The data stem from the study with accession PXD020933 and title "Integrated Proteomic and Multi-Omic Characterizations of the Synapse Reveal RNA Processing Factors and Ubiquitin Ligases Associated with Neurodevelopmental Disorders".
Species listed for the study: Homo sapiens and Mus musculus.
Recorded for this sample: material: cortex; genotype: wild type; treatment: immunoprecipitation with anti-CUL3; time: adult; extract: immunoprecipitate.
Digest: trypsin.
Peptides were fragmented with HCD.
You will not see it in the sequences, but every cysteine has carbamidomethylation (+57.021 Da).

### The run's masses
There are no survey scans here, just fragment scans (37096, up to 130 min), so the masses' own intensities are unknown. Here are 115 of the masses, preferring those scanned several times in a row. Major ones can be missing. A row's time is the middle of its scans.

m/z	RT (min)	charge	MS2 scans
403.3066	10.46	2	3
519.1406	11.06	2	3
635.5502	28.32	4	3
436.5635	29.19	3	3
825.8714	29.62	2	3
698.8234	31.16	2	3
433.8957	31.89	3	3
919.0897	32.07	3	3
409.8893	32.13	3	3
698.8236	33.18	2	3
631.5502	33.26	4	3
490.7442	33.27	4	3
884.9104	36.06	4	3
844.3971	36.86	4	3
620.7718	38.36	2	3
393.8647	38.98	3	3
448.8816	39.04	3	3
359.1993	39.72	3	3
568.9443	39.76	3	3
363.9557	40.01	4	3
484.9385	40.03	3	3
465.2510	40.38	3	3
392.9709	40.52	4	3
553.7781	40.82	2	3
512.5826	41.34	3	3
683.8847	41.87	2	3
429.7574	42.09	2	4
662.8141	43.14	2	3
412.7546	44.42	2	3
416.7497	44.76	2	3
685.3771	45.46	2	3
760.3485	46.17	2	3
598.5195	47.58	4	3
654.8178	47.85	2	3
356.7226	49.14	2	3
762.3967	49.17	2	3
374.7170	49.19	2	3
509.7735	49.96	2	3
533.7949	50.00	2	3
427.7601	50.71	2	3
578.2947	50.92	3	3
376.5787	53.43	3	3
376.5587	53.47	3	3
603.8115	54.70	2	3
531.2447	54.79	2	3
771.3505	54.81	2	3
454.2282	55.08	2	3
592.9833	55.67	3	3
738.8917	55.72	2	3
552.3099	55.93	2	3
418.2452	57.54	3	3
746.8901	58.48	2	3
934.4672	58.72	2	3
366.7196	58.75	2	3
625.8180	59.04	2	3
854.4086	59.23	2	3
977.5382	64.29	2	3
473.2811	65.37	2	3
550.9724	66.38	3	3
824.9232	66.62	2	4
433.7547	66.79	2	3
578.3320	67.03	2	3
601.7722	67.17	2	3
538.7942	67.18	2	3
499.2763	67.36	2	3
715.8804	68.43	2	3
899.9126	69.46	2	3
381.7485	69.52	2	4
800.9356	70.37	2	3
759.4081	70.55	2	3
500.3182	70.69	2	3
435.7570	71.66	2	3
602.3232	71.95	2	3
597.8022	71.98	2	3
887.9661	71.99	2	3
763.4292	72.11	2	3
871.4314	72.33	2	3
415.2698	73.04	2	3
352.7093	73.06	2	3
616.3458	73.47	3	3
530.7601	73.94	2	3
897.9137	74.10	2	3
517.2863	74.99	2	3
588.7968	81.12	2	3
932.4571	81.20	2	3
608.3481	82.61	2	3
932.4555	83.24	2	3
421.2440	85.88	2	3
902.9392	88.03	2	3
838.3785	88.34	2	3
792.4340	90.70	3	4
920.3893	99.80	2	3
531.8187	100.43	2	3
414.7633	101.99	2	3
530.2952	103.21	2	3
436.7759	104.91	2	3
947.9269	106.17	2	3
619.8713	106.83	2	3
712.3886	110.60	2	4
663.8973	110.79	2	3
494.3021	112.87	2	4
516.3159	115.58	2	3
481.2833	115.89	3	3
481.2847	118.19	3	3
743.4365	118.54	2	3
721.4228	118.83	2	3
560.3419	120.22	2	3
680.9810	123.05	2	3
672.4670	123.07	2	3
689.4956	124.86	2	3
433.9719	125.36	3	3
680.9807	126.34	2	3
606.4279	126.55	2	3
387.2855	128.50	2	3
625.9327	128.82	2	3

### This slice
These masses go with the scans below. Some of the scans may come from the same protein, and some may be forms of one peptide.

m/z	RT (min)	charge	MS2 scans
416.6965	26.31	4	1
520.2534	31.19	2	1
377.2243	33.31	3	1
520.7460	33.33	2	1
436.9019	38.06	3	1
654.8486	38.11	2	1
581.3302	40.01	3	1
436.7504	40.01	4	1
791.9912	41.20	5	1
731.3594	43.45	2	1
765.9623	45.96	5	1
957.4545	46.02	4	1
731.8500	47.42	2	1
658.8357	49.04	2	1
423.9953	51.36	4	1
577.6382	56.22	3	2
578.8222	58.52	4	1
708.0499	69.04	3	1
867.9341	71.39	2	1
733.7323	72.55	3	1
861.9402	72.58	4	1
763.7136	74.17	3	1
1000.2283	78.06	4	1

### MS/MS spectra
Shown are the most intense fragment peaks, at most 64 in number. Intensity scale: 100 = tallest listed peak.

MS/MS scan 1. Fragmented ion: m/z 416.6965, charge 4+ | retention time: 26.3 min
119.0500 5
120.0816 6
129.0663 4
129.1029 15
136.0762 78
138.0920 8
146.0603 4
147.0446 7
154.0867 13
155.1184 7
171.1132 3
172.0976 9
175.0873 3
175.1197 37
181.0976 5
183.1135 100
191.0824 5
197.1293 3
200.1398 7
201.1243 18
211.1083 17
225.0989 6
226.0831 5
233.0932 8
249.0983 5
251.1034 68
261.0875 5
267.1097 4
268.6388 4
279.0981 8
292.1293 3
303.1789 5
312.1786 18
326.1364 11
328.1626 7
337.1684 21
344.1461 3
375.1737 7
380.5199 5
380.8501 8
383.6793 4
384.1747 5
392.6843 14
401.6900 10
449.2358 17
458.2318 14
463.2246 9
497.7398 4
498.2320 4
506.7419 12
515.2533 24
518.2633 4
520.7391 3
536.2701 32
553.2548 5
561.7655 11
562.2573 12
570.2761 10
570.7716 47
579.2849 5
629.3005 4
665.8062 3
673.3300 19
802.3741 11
Likeliest peptide: EVDYQNLEHSHHR - 99%
From: Myosin phosphatase Rho-interacting protein (Mprip, Q5SWZ5)
Annotated peaks: 136.0762 (imm Y) | 175.1197 (y1) | 201.1243 (a2) | 211.1083 (b2-H2O) | 225.0989 (int(HS)) | 249.0983 (int(EH-H2O)) | 251.1034 (int(DY-CO)) | 267.1097 (int(EH)) | 268.6388 (y4 2+) | 279.0981 (int(DY)) | 292.1293 (int(YQ)) | 312.1786 (y2) | 326.1364 (b3-H2O) | 328.1626 (y5-H2O 2+) | 337.1684 (y5 2+) | 344.1461 (b3) | 392.6843 (y6-H2O 2+) | 401.6900 (y6 2+) | 449.2358 (y3) | 458.2318 (y7 2+) | 506.7419 (y8-NH3 2+) | 515.2533 (y8 2+) | 518.2633 (y4-H2O) | 536.2701 (y4) | 570.2761 (y9-H2O 2+) | 570.7716 (y9-NH3 2+) | 579.2849 (y9 2+) | 673.3300 (y5) | 802.3741 (y6)

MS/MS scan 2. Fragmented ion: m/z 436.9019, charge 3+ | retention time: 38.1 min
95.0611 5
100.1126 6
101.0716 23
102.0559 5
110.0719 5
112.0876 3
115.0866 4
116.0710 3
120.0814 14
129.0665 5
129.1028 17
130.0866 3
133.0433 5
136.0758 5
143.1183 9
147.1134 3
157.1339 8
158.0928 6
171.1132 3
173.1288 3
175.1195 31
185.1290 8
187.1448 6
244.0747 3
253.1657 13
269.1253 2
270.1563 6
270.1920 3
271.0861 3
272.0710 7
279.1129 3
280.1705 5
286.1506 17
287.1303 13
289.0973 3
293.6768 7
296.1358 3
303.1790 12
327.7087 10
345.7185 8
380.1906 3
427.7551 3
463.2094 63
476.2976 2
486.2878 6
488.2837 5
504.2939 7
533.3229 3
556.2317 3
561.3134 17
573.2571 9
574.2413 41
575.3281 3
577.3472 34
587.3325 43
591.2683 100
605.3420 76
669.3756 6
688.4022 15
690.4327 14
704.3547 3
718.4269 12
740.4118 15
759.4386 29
Likeliest peptide: IRFSTIQCQR - 99%
From: Myosin phosphatase Rho-interacting protein (Mprip, Q5SWZ5)
Annotated peaks: 101.0716 (imm Q) | 112.0876 (imm R-NH3) | 120.0814 (imm F) | 133.0433 (imm C(cam)) | 158.0928 (y1-NH3) | 175.1195 (y1) | 253.1657 (b2-NH3) | 270.1920 (b2) | 286.1506 (y2-NH3) | 289.0973 (int(QC)) | 296.1358 (y4 2+) | 303.1790 (y2) | 463.2094 (y3) | 476.2976 (a4) | 486.2878 (b4-H2O) | 504.2939 (b4) | 573.2571 (y4-H2O) | 574.2413 (y4-NH3) | 577.3472 (a5) | 587.3325 (b5-H2O) | 591.2683 (y4) | 605.3420 (b5) | 690.4327 (a6) | 704.3547 (y5) | 718.4269 (b6)

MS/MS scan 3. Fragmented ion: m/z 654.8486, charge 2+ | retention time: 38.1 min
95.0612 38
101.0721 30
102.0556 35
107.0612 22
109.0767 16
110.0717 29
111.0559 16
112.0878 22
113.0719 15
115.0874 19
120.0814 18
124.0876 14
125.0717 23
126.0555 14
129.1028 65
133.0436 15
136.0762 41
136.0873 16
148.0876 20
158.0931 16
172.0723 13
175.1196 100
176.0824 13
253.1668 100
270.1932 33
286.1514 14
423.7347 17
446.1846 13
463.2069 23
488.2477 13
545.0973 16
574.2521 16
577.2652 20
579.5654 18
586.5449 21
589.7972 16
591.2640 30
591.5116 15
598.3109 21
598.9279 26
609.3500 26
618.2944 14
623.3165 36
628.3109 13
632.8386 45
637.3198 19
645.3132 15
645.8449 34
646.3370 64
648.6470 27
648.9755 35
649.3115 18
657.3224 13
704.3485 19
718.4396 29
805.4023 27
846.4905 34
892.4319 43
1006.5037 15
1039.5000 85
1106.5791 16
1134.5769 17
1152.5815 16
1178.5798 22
Same neutral mass as scan 2, at another charge and at about the same time. Recurring here: scan 2's b2, y1, y3, y4 and y5.
Likeliest peptide: IRFSTIQCQR - 99%
From: Myosin phosphatase Rho-interacting protein (Mprip, Q5SWZ5)
Annotated peaks: 101.0721 (imm Q) | 112.0878 (imm R-NH3) | 120.0814 (imm F) | 133.0436 (imm C(cam)) | 158.0931 (y1-NH3) | 175.1196 (y1) | 253.1668 (b2-NH3) | 270.1932 (b2) | 286.1514 (y2-NH3) | 446.1846 (y3-NH3) | 463.2069 (y3) | 589.7972 (y9-NH3 2+) | 591.2640 (y4) | 598.3109 (y9 2+) | 645.8449 (precursor-H2O 2+) | 646.3370 (precursor-NH3 2+) | 704.3485 (y5) | 805.4023 (y6) | 846.4905 (b7) | 892.4319 (y7) | 1006.5037 (b8) | 1039.5000 (y8) | 1106.5791 (a9) | 1134.5769 (b9) | 1178.5798 (y9-NH3)

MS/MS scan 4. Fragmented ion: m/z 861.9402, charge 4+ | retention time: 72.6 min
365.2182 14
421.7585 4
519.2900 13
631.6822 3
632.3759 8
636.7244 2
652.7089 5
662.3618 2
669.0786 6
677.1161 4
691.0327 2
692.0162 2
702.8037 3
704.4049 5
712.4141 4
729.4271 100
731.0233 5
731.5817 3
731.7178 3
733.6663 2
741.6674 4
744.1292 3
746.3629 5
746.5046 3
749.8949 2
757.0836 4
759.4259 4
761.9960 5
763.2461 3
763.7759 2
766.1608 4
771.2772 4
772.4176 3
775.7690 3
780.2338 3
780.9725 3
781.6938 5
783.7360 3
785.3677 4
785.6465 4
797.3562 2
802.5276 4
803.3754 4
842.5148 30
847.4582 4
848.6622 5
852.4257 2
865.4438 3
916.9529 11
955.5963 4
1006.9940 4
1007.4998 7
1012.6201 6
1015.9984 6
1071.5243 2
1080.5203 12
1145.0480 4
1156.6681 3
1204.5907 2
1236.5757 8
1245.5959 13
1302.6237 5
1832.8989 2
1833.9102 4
Likeliest peptide: FVSDSPKDAKEPLSTTEPTEEGSGILPLGSVTR - 90%
From: Myosin phosphatase Rho-interacting protein (Mprip, Q5SWZ5)
Annotated peaks: 365.2182 (y7 2+) | 421.7585 (y8 2+) | 519.2900 (y5) | 632.3759 (y6) | 729.4271 (y7) | 749.8949 (y15-NH3 2+) | 842.5148 (y8) | 852.4257 (b16 2+) | 916.9529 (b17 2+) | 955.5963 (y9) | 1006.9940 (b19-H2O 2+) | 1007.4998 (b19-NH3 2+) | 1012.6201 (y10) | 1015.9984 (b19 2+) | 1071.5243 (b20-H2O 2+) | 1080.5203 (b20 2+) | 1145.0480 (b21 2+) | 1156.6681 (y12) | 1204.5907 (b11) | 1236.5757 (b24-H2O 2+) | 1245.5959 (b24 2+) | 1832.8989 (b17)

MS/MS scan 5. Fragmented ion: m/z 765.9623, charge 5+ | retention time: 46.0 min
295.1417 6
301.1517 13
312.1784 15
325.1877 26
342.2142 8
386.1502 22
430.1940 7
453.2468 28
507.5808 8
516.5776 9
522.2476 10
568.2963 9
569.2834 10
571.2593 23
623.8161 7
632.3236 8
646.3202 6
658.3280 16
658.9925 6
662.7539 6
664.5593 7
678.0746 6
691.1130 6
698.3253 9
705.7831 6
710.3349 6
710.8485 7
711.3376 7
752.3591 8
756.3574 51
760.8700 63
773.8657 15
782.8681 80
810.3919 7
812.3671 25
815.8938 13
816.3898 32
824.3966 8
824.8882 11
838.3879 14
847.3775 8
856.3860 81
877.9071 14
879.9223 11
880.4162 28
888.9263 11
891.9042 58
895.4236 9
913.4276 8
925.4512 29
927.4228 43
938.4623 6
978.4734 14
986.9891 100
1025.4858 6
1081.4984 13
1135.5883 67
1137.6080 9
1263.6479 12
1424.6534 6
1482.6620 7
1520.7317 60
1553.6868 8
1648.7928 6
Likeliest peptide: TQAEQEKEHPIESGM[Oxidation]AAPVQQPCQPILNEQEHR - 90%
From: Myosin phosphatase Rho-interacting protein (Mprip, Q5SWZ5)
Annotated peaks: 301.1517 (b3) | 312.1784 (y2) | 325.1877 (int(PVQ)) | 386.1502 (int(QPC)) | 430.1940 (b4) | 453.2468 (int(PVQQ)) | 507.5808 (y12 3+) | 522.2476 (b14 3+) | 568.2963 (y9 2+) | 569.2834 (y4) | 571.2593 (b15 3+) | 623.8161 (y10-NH3 2+) | 632.3236 (y10 2+) | 646.3202 (b11 2+) | 658.3280 (y16 3+) | 698.3253 (y5) | 710.3349 (int(PVQQPC)) | 752.3591 (y12-NH3 2+) | 760.8700 (y12 2+) | 773.8657 (b14-H2O 2+) | 782.8681 (b14 2+) | 812.3671 (y6) | 815.8938 (y13-H2O 2+) | 816.3898 (y13-NH3 2+) | 847.3775 (b15-H2O 2+) | 856.3860 (b15 2+) | 879.9223 (y14-H2O 2+) | 880.4162 (y14-NH3 2+) | 888.9263 (y14 2+) | 891.9042 (b16 2+) | 925.4512 (y7) | 927.4228 (b17 2+) | 938.4623 (y15 2+) | 978.4734 (y16-NH3 2+) | 986.9891 (y16 2+) | 1025.4858 (b19 2+) | 1081.4984 (b9) | 1135.5883 (y9) | 1263.6479 (y10) | 1520.7317 (y12) | 1648.7928 (y13)

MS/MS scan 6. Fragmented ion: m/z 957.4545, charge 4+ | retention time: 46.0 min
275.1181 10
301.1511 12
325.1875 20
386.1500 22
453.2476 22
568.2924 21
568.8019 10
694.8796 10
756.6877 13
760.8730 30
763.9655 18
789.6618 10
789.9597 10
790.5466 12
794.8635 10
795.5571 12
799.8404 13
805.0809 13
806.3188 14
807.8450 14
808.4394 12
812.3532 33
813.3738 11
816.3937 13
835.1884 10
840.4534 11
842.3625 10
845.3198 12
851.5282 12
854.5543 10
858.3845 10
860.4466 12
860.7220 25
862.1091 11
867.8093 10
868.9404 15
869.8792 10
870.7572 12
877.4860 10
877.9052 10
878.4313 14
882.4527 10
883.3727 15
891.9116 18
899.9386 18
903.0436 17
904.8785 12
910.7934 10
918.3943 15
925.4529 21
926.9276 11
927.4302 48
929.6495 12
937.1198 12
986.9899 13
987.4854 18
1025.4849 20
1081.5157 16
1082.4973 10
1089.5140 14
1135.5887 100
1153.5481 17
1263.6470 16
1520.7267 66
Likeliest peptide: TQAEQEKEHPIESGM[Oxidation]AAPVQQPCQPILNEQEHR picked at isotope +1 - 70%; TQAEQEKEHP[Oxidation]IESGMAAPVQQPCQPILNEQEHR picked at isotope +1 - 15%
The fragments leave the site open.
From: Myosin phosphatase Rho-interacting protein (Mprip, Q5SWZ5)
Annotated peaks (best match): 301.1511 (b3) | 325.1875 (int(PVQ)) | 386.1500 (int(QPC)) | 453.2476 (int(PVQQ)) | 568.2924 (y9 2+) | 760.8730 (y12 2+) | 812.3532 (y6) | 816.3937 (y13-NH3 2+) | 891.9116 (b16 2+) | 925.4529 (y7) | 927.4302 (b17 2+) | 986.9899 (y16 2+) | 987.4854 (y16 2+ M+1) | 1025.4849 (b19 2+) | 1089.5140 (b20 2+) | 1135.5887 (y9) | 1153.5481 (b21 2+) | 1263.6470 (y10) | 1520.7267 (y12)

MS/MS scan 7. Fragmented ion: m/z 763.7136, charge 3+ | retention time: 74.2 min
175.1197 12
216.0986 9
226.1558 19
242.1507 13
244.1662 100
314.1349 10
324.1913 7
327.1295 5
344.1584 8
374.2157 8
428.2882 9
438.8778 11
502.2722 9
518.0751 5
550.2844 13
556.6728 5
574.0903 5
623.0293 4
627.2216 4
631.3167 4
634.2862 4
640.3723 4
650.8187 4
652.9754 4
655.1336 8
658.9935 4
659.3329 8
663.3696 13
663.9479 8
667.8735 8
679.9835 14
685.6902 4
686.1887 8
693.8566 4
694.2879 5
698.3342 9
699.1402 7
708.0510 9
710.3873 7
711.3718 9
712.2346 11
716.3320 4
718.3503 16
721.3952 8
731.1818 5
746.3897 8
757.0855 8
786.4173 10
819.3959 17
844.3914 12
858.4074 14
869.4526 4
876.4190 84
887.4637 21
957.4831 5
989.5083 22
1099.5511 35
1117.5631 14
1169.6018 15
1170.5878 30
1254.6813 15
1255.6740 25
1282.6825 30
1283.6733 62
Likeliest peptide: LQECIAELSQQLGTSEQAQR - 99%
From: Myosin phosphatase Rho-interacting protein (Mprip, Q5SWZ5)
Annotated peaks: 175.1197 (y1) | 242.1507 (b2) | 344.1584 (int(SQQ)) | 374.2157 (y3) | 502.2722 (y4) | 550.2844 (y10-H2O 2+) | 631.3167 (y5) | 718.3503 (y6) | 819.3959 (y7) | 844.3914 (b7) | 858.4074 (y8-H2O) | 876.4190 (y8) | 957.4831 (b8) | 989.5083 (y9) | 1099.5511 (y10-H2O) | 1117.5631 (y10)

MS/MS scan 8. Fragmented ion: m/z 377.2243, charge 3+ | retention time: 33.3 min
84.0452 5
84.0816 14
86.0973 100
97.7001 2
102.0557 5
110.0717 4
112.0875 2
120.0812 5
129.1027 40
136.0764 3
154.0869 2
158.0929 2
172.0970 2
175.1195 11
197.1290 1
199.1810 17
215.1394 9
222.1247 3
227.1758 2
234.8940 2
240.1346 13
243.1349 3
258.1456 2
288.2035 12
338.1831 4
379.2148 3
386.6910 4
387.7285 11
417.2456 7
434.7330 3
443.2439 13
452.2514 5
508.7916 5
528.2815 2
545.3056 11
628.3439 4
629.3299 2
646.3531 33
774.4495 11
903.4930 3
Likeliest peptide: LLEKTQELR - 99%
From: Myosin phosphatase Rho-interacting protein (Mprip, Q5SWZ5)
Annotated peaks: 84.0452 (imm E-H2O) | 84.0816 (imm K-NH3) | 86.0973 (imm L/I) | 102.0557 (imm E) | 112.0875 (imm R-NH3) | 158.0929 (y1-NH3) | 175.1195 (y1) | 199.1810 (a2) | 215.1394 (int(LE-CO)) | 227.1758 (b2) | 240.1346 (int(EK-H2O)) | 243.1349 (int(LE)) | 258.1456 (int(EK)) | 288.2035 (y2) | 379.2148 (y6-NH3 2+) | 387.7285 (y6 2+) | 417.2456 (y3) | 443.2439 (y7-H2O 2+) | 452.2514 (y7 2+) | 508.7916 (y8 2+) | 528.2815 (y4-NH3) | 545.3056 (y4) | 628.3439 (y5-H2O) | 629.3299 (y5-NH3) | 646.3531 (y5) | 774.4495 (y6) | 903.4930 (y7)

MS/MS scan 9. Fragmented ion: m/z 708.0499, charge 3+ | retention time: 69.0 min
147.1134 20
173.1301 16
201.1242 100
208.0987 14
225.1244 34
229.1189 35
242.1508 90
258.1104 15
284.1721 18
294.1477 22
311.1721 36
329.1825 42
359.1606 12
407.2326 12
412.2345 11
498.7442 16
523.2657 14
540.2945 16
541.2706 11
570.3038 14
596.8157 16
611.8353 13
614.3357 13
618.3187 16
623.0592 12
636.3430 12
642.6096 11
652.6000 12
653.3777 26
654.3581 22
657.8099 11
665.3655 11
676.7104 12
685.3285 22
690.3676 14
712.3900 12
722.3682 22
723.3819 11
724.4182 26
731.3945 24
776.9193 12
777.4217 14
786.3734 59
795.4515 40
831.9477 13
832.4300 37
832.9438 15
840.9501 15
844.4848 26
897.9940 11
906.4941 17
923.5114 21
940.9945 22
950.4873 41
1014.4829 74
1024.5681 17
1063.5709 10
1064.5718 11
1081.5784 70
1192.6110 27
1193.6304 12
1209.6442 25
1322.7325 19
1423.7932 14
Likeliest peptide: LQSIQETLQGTQAALQQHK - 99%
From: Myosin phosphatase Rho-interacting protein (Mprip, Q5SWZ5)
Annotated peaks: 147.1134 (y1) | 173.1301 (int(SI-CO)) | 201.1242 (int(SI)) | 225.1244 (b2-NH3) | 242.1508 (b2) | 258.1104 (int(QE)) | 284.1721 (y2) | 311.1721 (b3-H2O) | 329.1825 (b3) | 359.1606 (int(QET)) | 412.2345 (y3) | 523.2657 (y4-NH3) | 540.2945 (y4) | 596.8157 (y11-NH3 2+) | 636.3430 (y5-NH3) | 653.3777 (y5) | 712.3900 (y13 2+) | 724.4182 (y6) | 776.9193 (y14 2+) | 777.4217 (y14 2+ M+1) | 795.4515 (y7) | 831.9477 (y15-H2O 2+) | 832.4300 (y15-NH3 2+) | 840.9501 (y15 2+) | 906.4941 (y8-NH3) | 923.5114 (y8) | 940.9945 (y17 2+) | 1024.5681 (y9) | 1063.5709 (y10-H2O) | 1064.5718 (y10-NH3) | 1081.5784 (y10) | 1192.6110 (y11-NH3) | 1209.6442 (y11) | 1322.7325 (y12) | 1423.7932 (y13)

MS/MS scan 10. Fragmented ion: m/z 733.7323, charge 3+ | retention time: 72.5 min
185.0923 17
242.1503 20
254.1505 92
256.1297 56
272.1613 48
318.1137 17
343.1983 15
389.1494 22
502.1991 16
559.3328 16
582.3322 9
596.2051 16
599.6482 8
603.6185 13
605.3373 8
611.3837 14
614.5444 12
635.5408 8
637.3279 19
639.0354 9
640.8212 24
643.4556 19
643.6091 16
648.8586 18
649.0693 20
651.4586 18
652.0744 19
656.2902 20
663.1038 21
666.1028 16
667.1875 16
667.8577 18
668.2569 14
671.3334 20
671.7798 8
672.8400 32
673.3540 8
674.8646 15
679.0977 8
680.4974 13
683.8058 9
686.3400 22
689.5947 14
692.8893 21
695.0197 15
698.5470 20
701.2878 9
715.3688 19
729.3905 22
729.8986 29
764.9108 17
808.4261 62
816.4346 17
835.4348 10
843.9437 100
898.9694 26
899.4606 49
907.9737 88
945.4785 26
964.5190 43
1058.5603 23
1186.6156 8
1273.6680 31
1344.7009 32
Likeliest peptide: ASLLQASALASQLEQERQQK - 99%
From: Myosin phosphatase Rho-interacting protein (Mprip, Q5SWZ5)
Annotated peaks: 242.1503 (int(LQ)) | 254.1505 (b3-H2O) | 272.1613 (b3) | 343.1983 (int(ASAL)) | 559.3328 (y4) | 637.3279 (y10 2+) | 729.3905 (y12 2+) | 729.8986 (y12 2+ M+1) | 764.9108 (y13 2+) | 808.4261 (y14 2+) | 816.4346 (y6) | 835.4348 (y15-NH3 2+) | 843.9437 (y15 2+) | 899.4606 (y16-NH3 2+) | 907.9737 (y16 2+) | 945.4785 (y7) | 964.5190 (y17 2+) | 1058.5603 (y8) | 1186.6156 (y9) | 1344.7009 (y11)

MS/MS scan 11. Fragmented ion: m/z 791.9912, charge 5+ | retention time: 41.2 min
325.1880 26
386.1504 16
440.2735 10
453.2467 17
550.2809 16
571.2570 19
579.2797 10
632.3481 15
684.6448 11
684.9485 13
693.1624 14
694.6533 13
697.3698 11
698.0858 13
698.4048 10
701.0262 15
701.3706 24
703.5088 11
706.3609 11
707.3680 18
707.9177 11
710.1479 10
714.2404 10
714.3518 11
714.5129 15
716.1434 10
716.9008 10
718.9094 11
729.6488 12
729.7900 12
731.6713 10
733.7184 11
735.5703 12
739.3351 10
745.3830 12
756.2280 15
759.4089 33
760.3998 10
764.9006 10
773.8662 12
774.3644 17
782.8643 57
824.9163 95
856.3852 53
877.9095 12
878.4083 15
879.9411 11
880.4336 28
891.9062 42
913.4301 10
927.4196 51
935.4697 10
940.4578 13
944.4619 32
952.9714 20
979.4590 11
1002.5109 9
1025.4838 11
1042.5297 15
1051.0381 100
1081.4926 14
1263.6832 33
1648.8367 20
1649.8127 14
Likeliest peptide: TQAEQEKEHPIESGM[Oxidation]AAPVQQPCQPILNEQEHRK picked at isotope +2 - 75%; TQAEQEKEHP[Oxidation]IESGMAAPVQQPCQPILNEQEHRK picked at isotope +2 - 15%
The fragments leave the site open.
From: Myosin phosphatase Rho-interacting protein (Mprip, Q5SWZ5)
Annotated peaks (best match): 325.1880 (int(PVQ)) | 386.1504 (int(QPC)) | 440.2735 (y3) | 453.2467 (int(PVQQ)) | 550.2809 (y13 3+) | 571.2570 (b15 3+) | 632.3481 (y10 2+) | 697.3698 (y5) | 701.0262 (y17 3+) | 773.8662 (b14-H2O 2+) | 774.3644 (b14-NH3 2+) | 782.8643 (b14 2+) | 824.9163 (y13 2+) | 856.3852 (b15 2+) | 879.9411 (y14-H2O 2+) | 880.4336 (y14-NH3 2+) | 891.9062 (b16 2+) | 927.4196 (b17 2+) | 940.4578 (y7) | 944.4619 (y15-NH3 2+) | 952.9714 (y15 2+) | 1002.5109 (y16 2+) | 1025.4838 (b19 2+) | 1042.5297 (y17-NH3 2+) | 1051.0381 (y17 2+) | 1081.4926 (b9) | 1263.6832 (y10) | 1648.8367 (y13)

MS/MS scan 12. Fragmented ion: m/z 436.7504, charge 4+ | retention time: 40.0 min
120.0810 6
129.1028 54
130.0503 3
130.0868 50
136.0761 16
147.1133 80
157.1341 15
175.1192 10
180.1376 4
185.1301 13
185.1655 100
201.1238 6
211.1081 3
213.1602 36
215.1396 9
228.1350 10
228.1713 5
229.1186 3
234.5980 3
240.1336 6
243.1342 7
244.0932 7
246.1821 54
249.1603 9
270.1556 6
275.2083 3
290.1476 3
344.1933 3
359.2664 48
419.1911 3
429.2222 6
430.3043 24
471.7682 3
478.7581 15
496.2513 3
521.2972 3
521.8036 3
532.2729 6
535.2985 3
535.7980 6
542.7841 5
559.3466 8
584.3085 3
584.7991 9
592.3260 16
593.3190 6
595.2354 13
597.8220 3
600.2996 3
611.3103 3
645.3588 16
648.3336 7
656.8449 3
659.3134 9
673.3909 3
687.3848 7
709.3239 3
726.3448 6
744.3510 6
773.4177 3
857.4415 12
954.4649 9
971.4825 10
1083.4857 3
Likeliest peptide: VLEKKDQDLNEALVK picked at isotope +2 - 99%
From: Myosin phosphatase Rho-interacting protein (Mprip, Q5SWZ5)
Annotated peaks: 129.1028 (y1-H2O) | 130.0868 (y1-NH3) | 147.1133 (y1) | 157.1341 (int(AL-CO)) | 180.1376 (y3 2+) | 185.1301 (int(AL)) | 185.1655 (a2) | 201.1238 (int(DL-CO)) | 213.1602 (b2) | 215.1396 (int(LE-CO)) | 228.1350 (int(LN)) | 228.1713 (y2-H2O) | 229.1186 (int(DL)) | 243.1342 (int(LE)) | 244.0932 (int(DQ)) | 246.1821 (y2) | 359.2664 (y3) | 430.3043 (y4) | 478.7581 (b8 2+) | 535.2985 (b9 2+) | 535.7980 (b9 2+ M+1) | 559.3466 (y5) | 592.3260 (b10 2+) | 648.3336 (b11-NH3 2+) | 656.8449 (b11 2+) | 673.3909 (y6)

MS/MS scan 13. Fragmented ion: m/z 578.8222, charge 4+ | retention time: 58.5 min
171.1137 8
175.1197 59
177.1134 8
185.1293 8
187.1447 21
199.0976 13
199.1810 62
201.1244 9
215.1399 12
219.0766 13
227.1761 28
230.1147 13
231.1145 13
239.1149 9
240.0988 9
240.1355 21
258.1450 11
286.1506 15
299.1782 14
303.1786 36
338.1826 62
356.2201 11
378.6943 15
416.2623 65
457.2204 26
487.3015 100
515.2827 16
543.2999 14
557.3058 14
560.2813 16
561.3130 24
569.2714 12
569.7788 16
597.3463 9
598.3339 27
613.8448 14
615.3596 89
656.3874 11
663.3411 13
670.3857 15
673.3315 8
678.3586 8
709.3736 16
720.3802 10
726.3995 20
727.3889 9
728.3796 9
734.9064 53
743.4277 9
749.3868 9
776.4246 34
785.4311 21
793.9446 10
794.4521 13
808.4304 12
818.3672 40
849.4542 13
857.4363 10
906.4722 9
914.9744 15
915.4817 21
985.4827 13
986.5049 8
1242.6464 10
Likeliest peptide: LLEKTQELRDLETQQALQR - 99%
From: Myosin phosphatase Rho-interacting protein (Mprip, Q5SWZ5)
Annotated peaks: 175.1197 (y1) | 185.1293 (int(AL)) | 199.1810 (a2) | 227.1761 (b2) | 230.1147 (int(TQ)) | 240.1355 (int(EK-H2O)) | 258.1450 (int(EK)) | 286.1506 (y2-NH3) | 303.1786 (y2) | 356.2201 (b3) | 416.2623 (y3) | 487.3015 (y4) | 598.3339 (y5-NH3) | 613.8448 (b10 2+) | 615.3596 (y5) | 670.3857 (b11 2+) | 726.3995 (y6-NH3) | 727.3889 (y12-NH3 2+) | 734.9064 (b12 2+) | 776.4246 (b13-H2O 2+) | 785.4311 (b13 2+) | 849.4542 (b14 2+) | 906.4722 (y15-NH3 2+) | 914.9744 (y15 2+) | 915.4817 (y15 2+ M+1)

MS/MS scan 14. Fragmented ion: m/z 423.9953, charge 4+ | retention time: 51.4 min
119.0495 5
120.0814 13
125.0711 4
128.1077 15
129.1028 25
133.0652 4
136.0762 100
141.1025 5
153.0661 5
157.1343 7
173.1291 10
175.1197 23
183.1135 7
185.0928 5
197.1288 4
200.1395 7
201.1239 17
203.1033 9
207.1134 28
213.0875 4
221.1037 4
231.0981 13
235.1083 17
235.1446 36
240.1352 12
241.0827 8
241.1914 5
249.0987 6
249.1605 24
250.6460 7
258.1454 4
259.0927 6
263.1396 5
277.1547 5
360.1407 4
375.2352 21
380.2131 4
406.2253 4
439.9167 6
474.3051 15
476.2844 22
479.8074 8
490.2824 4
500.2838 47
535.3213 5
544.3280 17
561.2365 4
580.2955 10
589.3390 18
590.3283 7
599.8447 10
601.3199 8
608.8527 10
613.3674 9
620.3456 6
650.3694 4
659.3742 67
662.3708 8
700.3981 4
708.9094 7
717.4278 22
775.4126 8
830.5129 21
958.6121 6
Likeliest peptide: LYVTEEKLKDVTVR - 99%
From: Myosin phosphatase Rho-interacting protein (Mprip, Q5SWZ5)
Annotated peaks: 136.0762 (imm Y) | 173.1291 (int(VT-CO)) | 175.1197 (y1) | 183.1135 (int(VT-H2O)) | 201.1239 (int(VT)) | 203.1033 (int(TE-CO)) | 213.0875 (int(TE-H2O)) | 231.0981 (int(TE)) | 235.1446 (int(YV-CO)) | 240.1352 (int(EK-H2O)) | 241.0827 (int(EE-H2O)) | 249.1605 (a2) | 258.1454 (int(EK)) | 259.0927 (int(EE)) | 263.1396 (int(YV)) | 277.1547 (b2) | 360.1407 (int(TEE)) | 375.2352 (y3) | 439.9167 (y11 3+) | 474.3051 (y4) | 479.8074 (y8 2+) | 535.3213 (y9-H2O 2+) | 544.3280 (y9 2+) | 599.8447 (y10-H2O 2+) | 608.8527 (y10 2+) | 650.3694 (y11-H2O 2+) | 659.3742 (y11 2+) | 700.3981 (y6-NH3) | 708.9094 (y12 2+) | 717.4278 (y6) | 830.5129 (y7) | 958.6121 (y8)

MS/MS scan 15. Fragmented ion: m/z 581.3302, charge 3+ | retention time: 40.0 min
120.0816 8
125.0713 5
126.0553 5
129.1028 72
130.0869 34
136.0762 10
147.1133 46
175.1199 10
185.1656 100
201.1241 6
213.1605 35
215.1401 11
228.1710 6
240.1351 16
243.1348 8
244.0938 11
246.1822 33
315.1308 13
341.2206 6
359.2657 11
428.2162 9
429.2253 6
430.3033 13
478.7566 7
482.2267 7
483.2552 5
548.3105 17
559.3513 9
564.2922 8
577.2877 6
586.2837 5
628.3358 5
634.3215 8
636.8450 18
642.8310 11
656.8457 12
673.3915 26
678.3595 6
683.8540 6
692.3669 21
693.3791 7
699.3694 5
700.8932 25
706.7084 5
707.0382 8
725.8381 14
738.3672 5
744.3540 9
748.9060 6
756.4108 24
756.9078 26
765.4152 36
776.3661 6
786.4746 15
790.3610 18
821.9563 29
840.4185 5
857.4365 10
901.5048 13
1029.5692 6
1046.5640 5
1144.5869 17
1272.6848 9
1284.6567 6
Likeliest peptide: VLEKKDQDLNEALVK - 99%
From: Myosin phosphatase Rho-interacting protein (Mprip, Q5SWZ5)
Annotated peaks: 129.1028 (y1-H2O) | 130.0869 (y1-NH3) | 147.1133 (y1) | 185.1656 (a2) | 213.1605 (b2) | 215.1401 (int(LE-CO)) | 228.1710 (y2-H2O) | 243.1348 (int(LE)) | 244.0938 (int(DQ)) | 246.1822 (y2) | 315.1308 (int(NEA)) | 359.2657 (y3) | 428.2162 (int(LNEA)) | 430.3033 (y4) | 478.7566 (b8 2+) | 548.3105 (y14 3+) | 559.3513 (y5) | 628.3358 (y11-NH3 2+) | 636.8450 (y11 2+) | 656.8457 (b11 2+) | 673.3915 (y6) | 683.8540 (b12-NH3 2+) | 692.3669 (b12 2+) | 700.8932 (y12 2+) | 748.9060 (b13 2+) | 756.4108 (y13-H2O 2+) | 756.9078 (y13-NH3 2+) | 765.4152 (y13 2+) | 786.4746 (y7) | 821.9563 (y14 2+) | 901.5048 (y8) | 1029.5692 (y9) | 1144.5869 (y10) | 1272.6848 (y11)

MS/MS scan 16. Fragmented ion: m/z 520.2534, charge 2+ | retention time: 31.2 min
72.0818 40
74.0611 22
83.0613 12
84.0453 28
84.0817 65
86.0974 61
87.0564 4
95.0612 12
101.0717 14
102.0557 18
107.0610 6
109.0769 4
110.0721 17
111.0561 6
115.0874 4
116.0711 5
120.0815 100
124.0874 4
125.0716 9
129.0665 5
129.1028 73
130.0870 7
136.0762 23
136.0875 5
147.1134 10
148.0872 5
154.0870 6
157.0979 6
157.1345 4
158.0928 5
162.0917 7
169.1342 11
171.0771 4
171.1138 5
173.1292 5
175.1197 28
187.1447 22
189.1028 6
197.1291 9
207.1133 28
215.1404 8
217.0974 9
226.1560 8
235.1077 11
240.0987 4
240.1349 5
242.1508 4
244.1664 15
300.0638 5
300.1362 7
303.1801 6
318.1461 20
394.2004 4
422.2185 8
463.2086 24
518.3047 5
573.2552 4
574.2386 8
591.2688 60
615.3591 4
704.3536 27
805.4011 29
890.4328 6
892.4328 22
Relative to scan 3, the neutral mass is about 269.19 Da lighter. The peaks in common include that scan's y1, y3, y4, y5, y6 and y7.
Likeliest peptide: FSTIQCQR - 99%
From: Myosin phosphatase Rho-interacting protein (Mprip, Q5SWZ5)
Annotated peaks: 74.0611 (imm T) | 84.0453 (imm Q-NH3) | 86.0974 (imm L/I) | 101.0717 (imm Q) | 120.0815 (imm F) | 158.0928 (y1-NH3) | 175.1197 (y1) | 187.1447 (int(TI-CO)) | 197.1291 (int(TI-H2O)) | 207.1133 (a2) | 215.1404 (int(TI)) | 217.0974 (b2-H2O) | 235.1077 (b2) | 242.1508 (int(IQ)) | 303.1801 (y2) | 318.1461 (b3-H2O) | 394.2004 (y6-H2O 2+) | 463.2086 (y3) | 573.2552 (y4-H2O) | 574.2386 (y4-NH3) | 591.2688 (y4) | 704.3536 (y5) | 805.4011 (y6) | 892.4328 (y7)

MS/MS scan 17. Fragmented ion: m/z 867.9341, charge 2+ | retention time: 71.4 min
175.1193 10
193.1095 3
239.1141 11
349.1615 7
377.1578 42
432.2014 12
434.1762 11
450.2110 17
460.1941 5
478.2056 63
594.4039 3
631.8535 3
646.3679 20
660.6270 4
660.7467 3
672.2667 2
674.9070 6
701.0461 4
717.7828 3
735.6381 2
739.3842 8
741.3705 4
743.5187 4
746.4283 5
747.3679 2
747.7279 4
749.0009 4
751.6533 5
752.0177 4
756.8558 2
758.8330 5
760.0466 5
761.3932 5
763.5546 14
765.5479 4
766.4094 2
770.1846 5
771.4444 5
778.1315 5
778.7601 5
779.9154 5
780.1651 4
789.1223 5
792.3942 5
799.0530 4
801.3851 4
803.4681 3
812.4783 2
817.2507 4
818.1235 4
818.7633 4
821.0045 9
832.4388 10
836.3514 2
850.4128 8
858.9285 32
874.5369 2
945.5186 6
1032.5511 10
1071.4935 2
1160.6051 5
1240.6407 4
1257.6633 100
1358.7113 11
Likeliest peptide: [Gln->pyro-Glu]-QQHTPQSLADATWIR - 99%
From: Myosin phosphatase Rho-interacting protein (Mprip, Q5SWZ5)
Annotated peaks: 175.1193 (y1) | 239.1141 (int(HT)) | 349.1615 (a3) | 377.1578 (b3) | 450.2110 (a4) | 460.1941 (b4-H2O) | 478.2056 (b4) | 646.3679 (y5) | 739.3842 (y13-H2O 2+) | 761.3932 (y6) | 832.4388 (y7) | 858.9285 (precursor-H2O 2+) | 945.5186 (y8) | 1032.5511 (y9) | 1071.4935 (b10-H2O) | 1160.6051 (y10) | 1240.6407 (y11-NH3) | 1257.6633 (y11) | 1358.7113 (y12)

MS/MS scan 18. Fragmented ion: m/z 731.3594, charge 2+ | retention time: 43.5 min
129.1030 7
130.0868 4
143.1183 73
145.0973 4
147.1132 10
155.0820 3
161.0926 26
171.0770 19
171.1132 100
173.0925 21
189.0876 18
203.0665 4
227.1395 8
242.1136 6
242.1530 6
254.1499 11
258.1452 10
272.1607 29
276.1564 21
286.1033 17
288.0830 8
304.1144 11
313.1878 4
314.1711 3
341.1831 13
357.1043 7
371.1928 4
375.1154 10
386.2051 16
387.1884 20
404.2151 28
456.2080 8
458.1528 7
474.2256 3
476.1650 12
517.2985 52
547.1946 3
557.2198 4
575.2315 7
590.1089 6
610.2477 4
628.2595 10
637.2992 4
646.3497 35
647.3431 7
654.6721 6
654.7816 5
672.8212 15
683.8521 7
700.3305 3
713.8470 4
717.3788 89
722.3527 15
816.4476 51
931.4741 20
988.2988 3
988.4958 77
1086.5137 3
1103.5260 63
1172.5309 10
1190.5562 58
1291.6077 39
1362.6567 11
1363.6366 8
Likeliest peptide: VATSDGDVAELQEK - 99%
From: Myosin phosphatase Rho-interacting protein (Mprip, Q5SWZ5)
Annotated peaks: 129.1030 (y1-H2O) | 130.0868 (y1-NH3) | 143.1183 (a2) | 145.0973 (int(AT-CO)) | 147.1132 (y1) | 155.0820 (int(AT-H2O)) | 161.0926 (int(TS-CO)) | 171.0770 (int(TS-H2O)) | 171.1132 (b2) | 173.0925 (int(AT)) | 189.0876 (int(TS)) | 203.0665 (int(SD)) | 254.1499 (b3-H2O) | 258.1452 (y2-H2O) | 272.1607 (b3) | 276.1564 (y2) | 286.1033 (int(TSD-H2O)) | 288.0830 (int(DGD)) | 304.1144 (int(TSD)) | 314.1711 (int(AEL)) | 341.1831 (b4-H2O) | 371.1928 (int(ELQ)) | 375.1154 (int(SDGD)) | 386.2051 (y3-H2O) | 387.1884 (y3-NH3) | 404.2151 (y3) | 456.2080 (b5-H2O) | 474.2256 (b5) | 517.2985 (y4) | 628.2595 (b7-H2O) | 637.2992 (y12-H2O 2+) | 672.8212 (y13-H2O 2+) | 717.3788 (y6) | 722.3527 (precursor-H2O 2+) | 816.4476 (y7) | 931.4741 (y8) | 988.4958 (y9) | 1103.5260 (y10) | 1190.5562 (y11) | 1291.6077 (y12)

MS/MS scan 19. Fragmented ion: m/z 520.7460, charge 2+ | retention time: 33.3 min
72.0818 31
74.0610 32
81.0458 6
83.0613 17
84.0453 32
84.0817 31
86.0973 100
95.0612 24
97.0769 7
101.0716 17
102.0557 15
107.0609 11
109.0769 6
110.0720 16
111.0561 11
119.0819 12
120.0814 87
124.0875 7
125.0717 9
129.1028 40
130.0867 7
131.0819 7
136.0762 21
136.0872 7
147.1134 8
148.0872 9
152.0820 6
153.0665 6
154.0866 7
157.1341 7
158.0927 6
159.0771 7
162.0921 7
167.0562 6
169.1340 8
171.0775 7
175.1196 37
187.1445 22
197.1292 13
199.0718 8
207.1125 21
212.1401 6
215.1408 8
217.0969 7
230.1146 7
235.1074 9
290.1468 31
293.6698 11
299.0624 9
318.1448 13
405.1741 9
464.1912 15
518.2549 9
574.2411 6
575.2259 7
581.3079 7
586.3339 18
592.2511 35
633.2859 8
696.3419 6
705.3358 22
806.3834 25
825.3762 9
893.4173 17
Compared with scan 16, the neutral mass is about 0.99 Da heavier. The peaks in common include that scan's b2 and y1. Moved by the same mass: scan 16's y3 to 464.1912, y4 to 592.2511, y5 to 705.3358, y6 to 806.3834, y7 to 893.4173.
Likeliest peptide: FSTIQCQ[Deamidated]R - 98%
From: Myosin phosphatase Rho-interacting protein (Mprip, Q5SWZ5)
Annotated peaks: 74.0610 (imm T) | 84.0453 (imm Q-NH3) | 86.0973 (imm L/I) | 101.0716 (imm Q) | 120.0814 (imm F) | 158.0927 (y1-NH3) | 175.1196 (y1) | 207.1125 (a2) | 217.0969 (b2-H2O) | 235.1074 (b2) | 318.1448 (b3-H2O) | 464.1912 (y3) | 574.2411 (y4-H2O) | 575.2259 (y4-NH3) | 592.2511 (y4) | 705.3358 (y5) | 806.3834 (y6) | 893.4173 (y7)

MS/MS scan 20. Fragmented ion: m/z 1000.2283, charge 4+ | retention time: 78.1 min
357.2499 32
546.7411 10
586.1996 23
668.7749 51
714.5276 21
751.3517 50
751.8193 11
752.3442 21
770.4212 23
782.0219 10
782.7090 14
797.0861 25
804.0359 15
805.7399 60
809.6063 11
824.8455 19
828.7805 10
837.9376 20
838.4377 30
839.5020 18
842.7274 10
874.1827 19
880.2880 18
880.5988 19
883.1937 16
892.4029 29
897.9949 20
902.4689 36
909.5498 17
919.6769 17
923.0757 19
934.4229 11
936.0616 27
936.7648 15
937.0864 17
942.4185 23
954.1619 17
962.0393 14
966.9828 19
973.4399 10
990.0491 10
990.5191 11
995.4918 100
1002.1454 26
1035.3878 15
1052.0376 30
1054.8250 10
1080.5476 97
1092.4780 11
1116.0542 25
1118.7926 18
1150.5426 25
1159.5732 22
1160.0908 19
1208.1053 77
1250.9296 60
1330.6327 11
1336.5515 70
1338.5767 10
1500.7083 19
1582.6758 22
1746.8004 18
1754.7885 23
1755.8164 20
Likeliest peptide: VFPGFPHSQPEDEDPSAGLGEEGSSGSLSREENTILPK picked at isotope +1 - 90%
From: Myosin phosphatase Rho-interacting protein (Mprip, Q5SWZ5)
Annotated peaks: 357.2499 (y3) | 586.1996 (int(PEDED)) | 805.7399 (y24 3+) | 837.9376 (y16 2+) | 838.4377 (y16 2+ M+1) | 902.4689 (y17 2+) | 966.9828 (y18 2+) | 995.4918 (y19 2+) | 1052.0376 (y20 2+) | 1080.5476 (y21 2+) | 1116.0542 (y22 2+) | 1150.5426 (y33 3+) | 1159.5732 (y23 2+) | 1208.1053 (y24 2+) | 1250.9296 (y36 3+) | 1500.7083 (y29 2+) | 1582.6758 (b14)

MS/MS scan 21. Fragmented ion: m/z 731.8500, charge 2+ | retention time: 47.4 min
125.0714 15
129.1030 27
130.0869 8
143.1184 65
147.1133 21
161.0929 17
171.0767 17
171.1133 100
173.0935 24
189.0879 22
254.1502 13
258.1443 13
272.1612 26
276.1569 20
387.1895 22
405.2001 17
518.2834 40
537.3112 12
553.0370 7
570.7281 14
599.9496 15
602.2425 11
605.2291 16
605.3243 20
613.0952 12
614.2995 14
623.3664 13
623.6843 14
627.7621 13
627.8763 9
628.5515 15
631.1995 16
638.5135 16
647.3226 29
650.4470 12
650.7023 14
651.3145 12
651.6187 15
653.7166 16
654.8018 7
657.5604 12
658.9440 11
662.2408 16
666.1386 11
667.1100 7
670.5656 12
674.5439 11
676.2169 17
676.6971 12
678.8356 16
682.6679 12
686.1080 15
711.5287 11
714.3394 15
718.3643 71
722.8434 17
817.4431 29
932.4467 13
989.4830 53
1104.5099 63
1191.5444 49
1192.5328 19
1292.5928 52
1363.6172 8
Relative to scan 18, this peptide measures about 0.98 Da heavier. Recurring here: that scan's b2, b3, y1 and y2. Moved by the same mass: that scan's y3 to 405.2001, y4 to 518.2834, y6 to 718.3643, y9 to 989.4830, y10 to 1104.5099.
Likeliest peptide: VATSDGDVAELQ[Deamidated]EK - 99%
From: Myosin phosphatase Rho-interacting protein (Mprip, Q5SWZ5)
Annotated peaks: 129.1030 (y1-H2O) | 130.0869 (y1-NH3) | 143.1184 (a2) | 147.1133 (y1) | 161.0929 (int(TS-CO)) | 171.0767 (int(TS-H2O)) | 171.1133 (b2) | 173.0935 (int(AT)) | 189.0879 (int(TS)) | 254.1502 (b3-H2O) | 258.1443 (y2-H2O) | 272.1612 (b3) | 276.1569 (y2) | 387.1895 (y3-H2O) | 405.2001 (y3) | 518.2834 (y4) | 647.3226 (y5) | 718.3643 (y6) | 722.8434 (precursor-H2O 2+) | 989.4830 (y9) | 1104.5099 (y10) | 1191.5444 (y11) | 1292.5928 (y12) | 1363.6172 (y13)

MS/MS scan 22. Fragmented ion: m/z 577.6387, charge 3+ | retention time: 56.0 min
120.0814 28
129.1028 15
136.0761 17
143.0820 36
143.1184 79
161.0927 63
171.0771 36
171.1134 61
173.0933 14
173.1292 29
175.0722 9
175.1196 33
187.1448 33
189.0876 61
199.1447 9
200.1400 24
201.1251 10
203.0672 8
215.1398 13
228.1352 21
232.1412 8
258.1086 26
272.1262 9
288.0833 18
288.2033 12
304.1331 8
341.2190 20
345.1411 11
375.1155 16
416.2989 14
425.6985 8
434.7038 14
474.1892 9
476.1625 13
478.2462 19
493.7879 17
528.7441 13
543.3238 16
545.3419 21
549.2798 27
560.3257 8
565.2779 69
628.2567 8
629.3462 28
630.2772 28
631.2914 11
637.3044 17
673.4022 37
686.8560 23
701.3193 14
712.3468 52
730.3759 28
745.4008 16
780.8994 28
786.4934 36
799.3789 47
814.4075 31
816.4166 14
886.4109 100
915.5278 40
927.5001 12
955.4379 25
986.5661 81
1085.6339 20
Relative to scan 18, this peptide measures about 269.19 Da heavier. The peaks in common include scan 18's b2. Moved by the same mass: that scan's y1 to 416.2989 (y3 here), y2 to 545.3419 (y4 here), y3 to 673.4022 (y5 here), y4 to 786.4934 (y6 here), y6 to 986.5661 (y8 here).
Likeliest peptide: VATSDGDVAELQEKLR - 99%
From: Myosin phosphatase Rho-interacting protein (Mprip, Q5SWZ5)
Annotated peaks: 143.1184 (a2) | 171.1134 (b2) | 175.1196 (y1) | 200.1400 (y3-NH3 2+) | 272.1262 (int(GDV)) | 288.0833 (int(DGD)) | 288.2033 (y2) | 375.1155 (int(SDGD)) | 416.2989 (y3) | 493.7879 (y8 2+) | 543.3238 (y9 2+) | 545.3419 (y4) | 628.2567 (b7-H2O) | 629.3462 (y11 2+) | 673.4022 (y5) | 686.8560 (y12 2+) | 730.3759 (y13 2+) | 780.8994 (y14 2+) | 786.4934 (y6) | 816.4166 (y15 2+) | 915.5278 (y7) | 986.5661 (y8) | 1085.6339 (y9)

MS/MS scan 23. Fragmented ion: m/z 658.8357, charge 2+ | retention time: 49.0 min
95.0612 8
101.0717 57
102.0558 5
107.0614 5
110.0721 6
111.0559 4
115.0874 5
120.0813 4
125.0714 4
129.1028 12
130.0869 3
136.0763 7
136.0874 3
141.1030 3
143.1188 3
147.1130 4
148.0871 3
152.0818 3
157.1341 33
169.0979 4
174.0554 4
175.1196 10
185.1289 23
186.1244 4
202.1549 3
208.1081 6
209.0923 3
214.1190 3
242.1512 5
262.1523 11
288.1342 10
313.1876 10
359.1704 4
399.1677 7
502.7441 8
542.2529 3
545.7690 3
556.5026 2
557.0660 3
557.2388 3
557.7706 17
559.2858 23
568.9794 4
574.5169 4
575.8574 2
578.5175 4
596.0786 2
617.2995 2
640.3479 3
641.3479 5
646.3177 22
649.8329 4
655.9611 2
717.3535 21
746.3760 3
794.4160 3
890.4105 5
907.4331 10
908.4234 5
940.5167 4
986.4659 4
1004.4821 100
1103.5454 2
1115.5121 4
Likeliest peptide: ALQPW[Trp->Kynurenin]ASPAESR - 90%
From: Myosin phosphatase Rho-interacting protein (Mprip, Q5SWZ5)
Annotated peaks: 101.0717 (imm Q) | 102.0558 (imm E) | 141.1030 (int(PA-CO)) | 157.1341 (a2) | 169.0979 (int(PA)) | 175.1196 (y1) | 185.1289 (b2) | 242.1512 (int(LQ)) | 262.1523 (y2) | 288.1342 (int(PW[Trp->Kynurenin])) | 313.1876 (b3) | 359.1704 (int(PW[Trp->Kynurenin]A)) | 502.7441 (y9 2+) | 542.2529 (y5-NH3) | 557.7706 (y10-H2O 2+) | 559.2858 (y5) | 646.3177 (y6) | 649.8329 (precursor-H2O 2+) | 717.3535 (y7) | 890.4105 (y8-NH3) | 907.4331 (y8) | 986.4659 (y9-H2O) | 1004.4821 (y9) | 1115.5121 (y10-NH3)

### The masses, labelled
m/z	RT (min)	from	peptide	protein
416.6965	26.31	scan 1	EVDYQNLEHSHHR	Mprip
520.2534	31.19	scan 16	FSTIQCQR	Mprip
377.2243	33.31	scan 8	LLEKTQELR	Mprip
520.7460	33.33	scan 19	FSTIQCQ[Deamidated]R	Mprip
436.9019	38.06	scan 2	IRFSTIQCQR	Mprip
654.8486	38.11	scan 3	IRFSTIQCQR	Mprip
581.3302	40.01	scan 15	VLEKKDQDLNEALVK	Mprip
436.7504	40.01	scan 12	VLEKKDQDLNEALVK picked at isotope +2	Mprip
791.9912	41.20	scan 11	TQAEQEKEHPIESGM[Oxidation]AAPVQQPCQPILNEQEHRK picked at isotope +2 (site uncertain)	Mprip
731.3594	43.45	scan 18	VATSDGDVAELQEK	Mprip
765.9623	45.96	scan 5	TQAEQEKEHPIESGM[Oxidation]AAPVQQPCQPILNEQEHR	Mprip
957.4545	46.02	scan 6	TQAEQEKEHPIESGM[Oxidation]AAPVQQPCQPILNEQEHR picked at isotope +1 (site uncertain)	Mprip
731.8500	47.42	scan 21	VATSDGDVAELQ[Deamidated]EK	Mprip
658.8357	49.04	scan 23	ALQPW[Trp->Kynurenin]ASPAESR	Mprip
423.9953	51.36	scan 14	LYVTEEKLKDVTVR	Mprip
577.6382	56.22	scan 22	VATSDGDVAELQEKLR	Mprip
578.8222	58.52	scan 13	LLEKTQELRDLETQQALQR	Mprip
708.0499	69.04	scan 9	LQSIQETLQGTQAALQQHK	Mprip
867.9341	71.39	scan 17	[Gln->pyro-Glu]-QQHTPQSLADATWIR	Mprip
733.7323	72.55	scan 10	ASLLQASALASQLEQERQQK	Mprip
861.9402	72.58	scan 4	FVSDSPKDAKEPLSTTEPTEEGSGILPLGSVTR	Mprip
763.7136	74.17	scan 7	LQECIAELSQQLGTSEQAQR	Mprip
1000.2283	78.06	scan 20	VFPGFPHSQPEDEDPSAGLGEEGSSGSLSREENTILPK picked at isotope +1	Mprip

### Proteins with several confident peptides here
- Scans 1, 2, 3, 4, 5, 6, 7, 8, 9, 10, 11, 12, 13, 14, 15, 16, 17, 18, 19, 20, 21, 22 and 23: 18 peptides of Myosin phosphatase Rho-interacting protein (Mprip, Q5SWZ5). These scans cover residues 811-829, 838-857, 966-981, 984-996, 1025-1039, 1064-1134, 1162-1171, 1230-1243, 1275-1294, 1358-1403, 1497-1511 and 1529-1547 of its 2269 residues.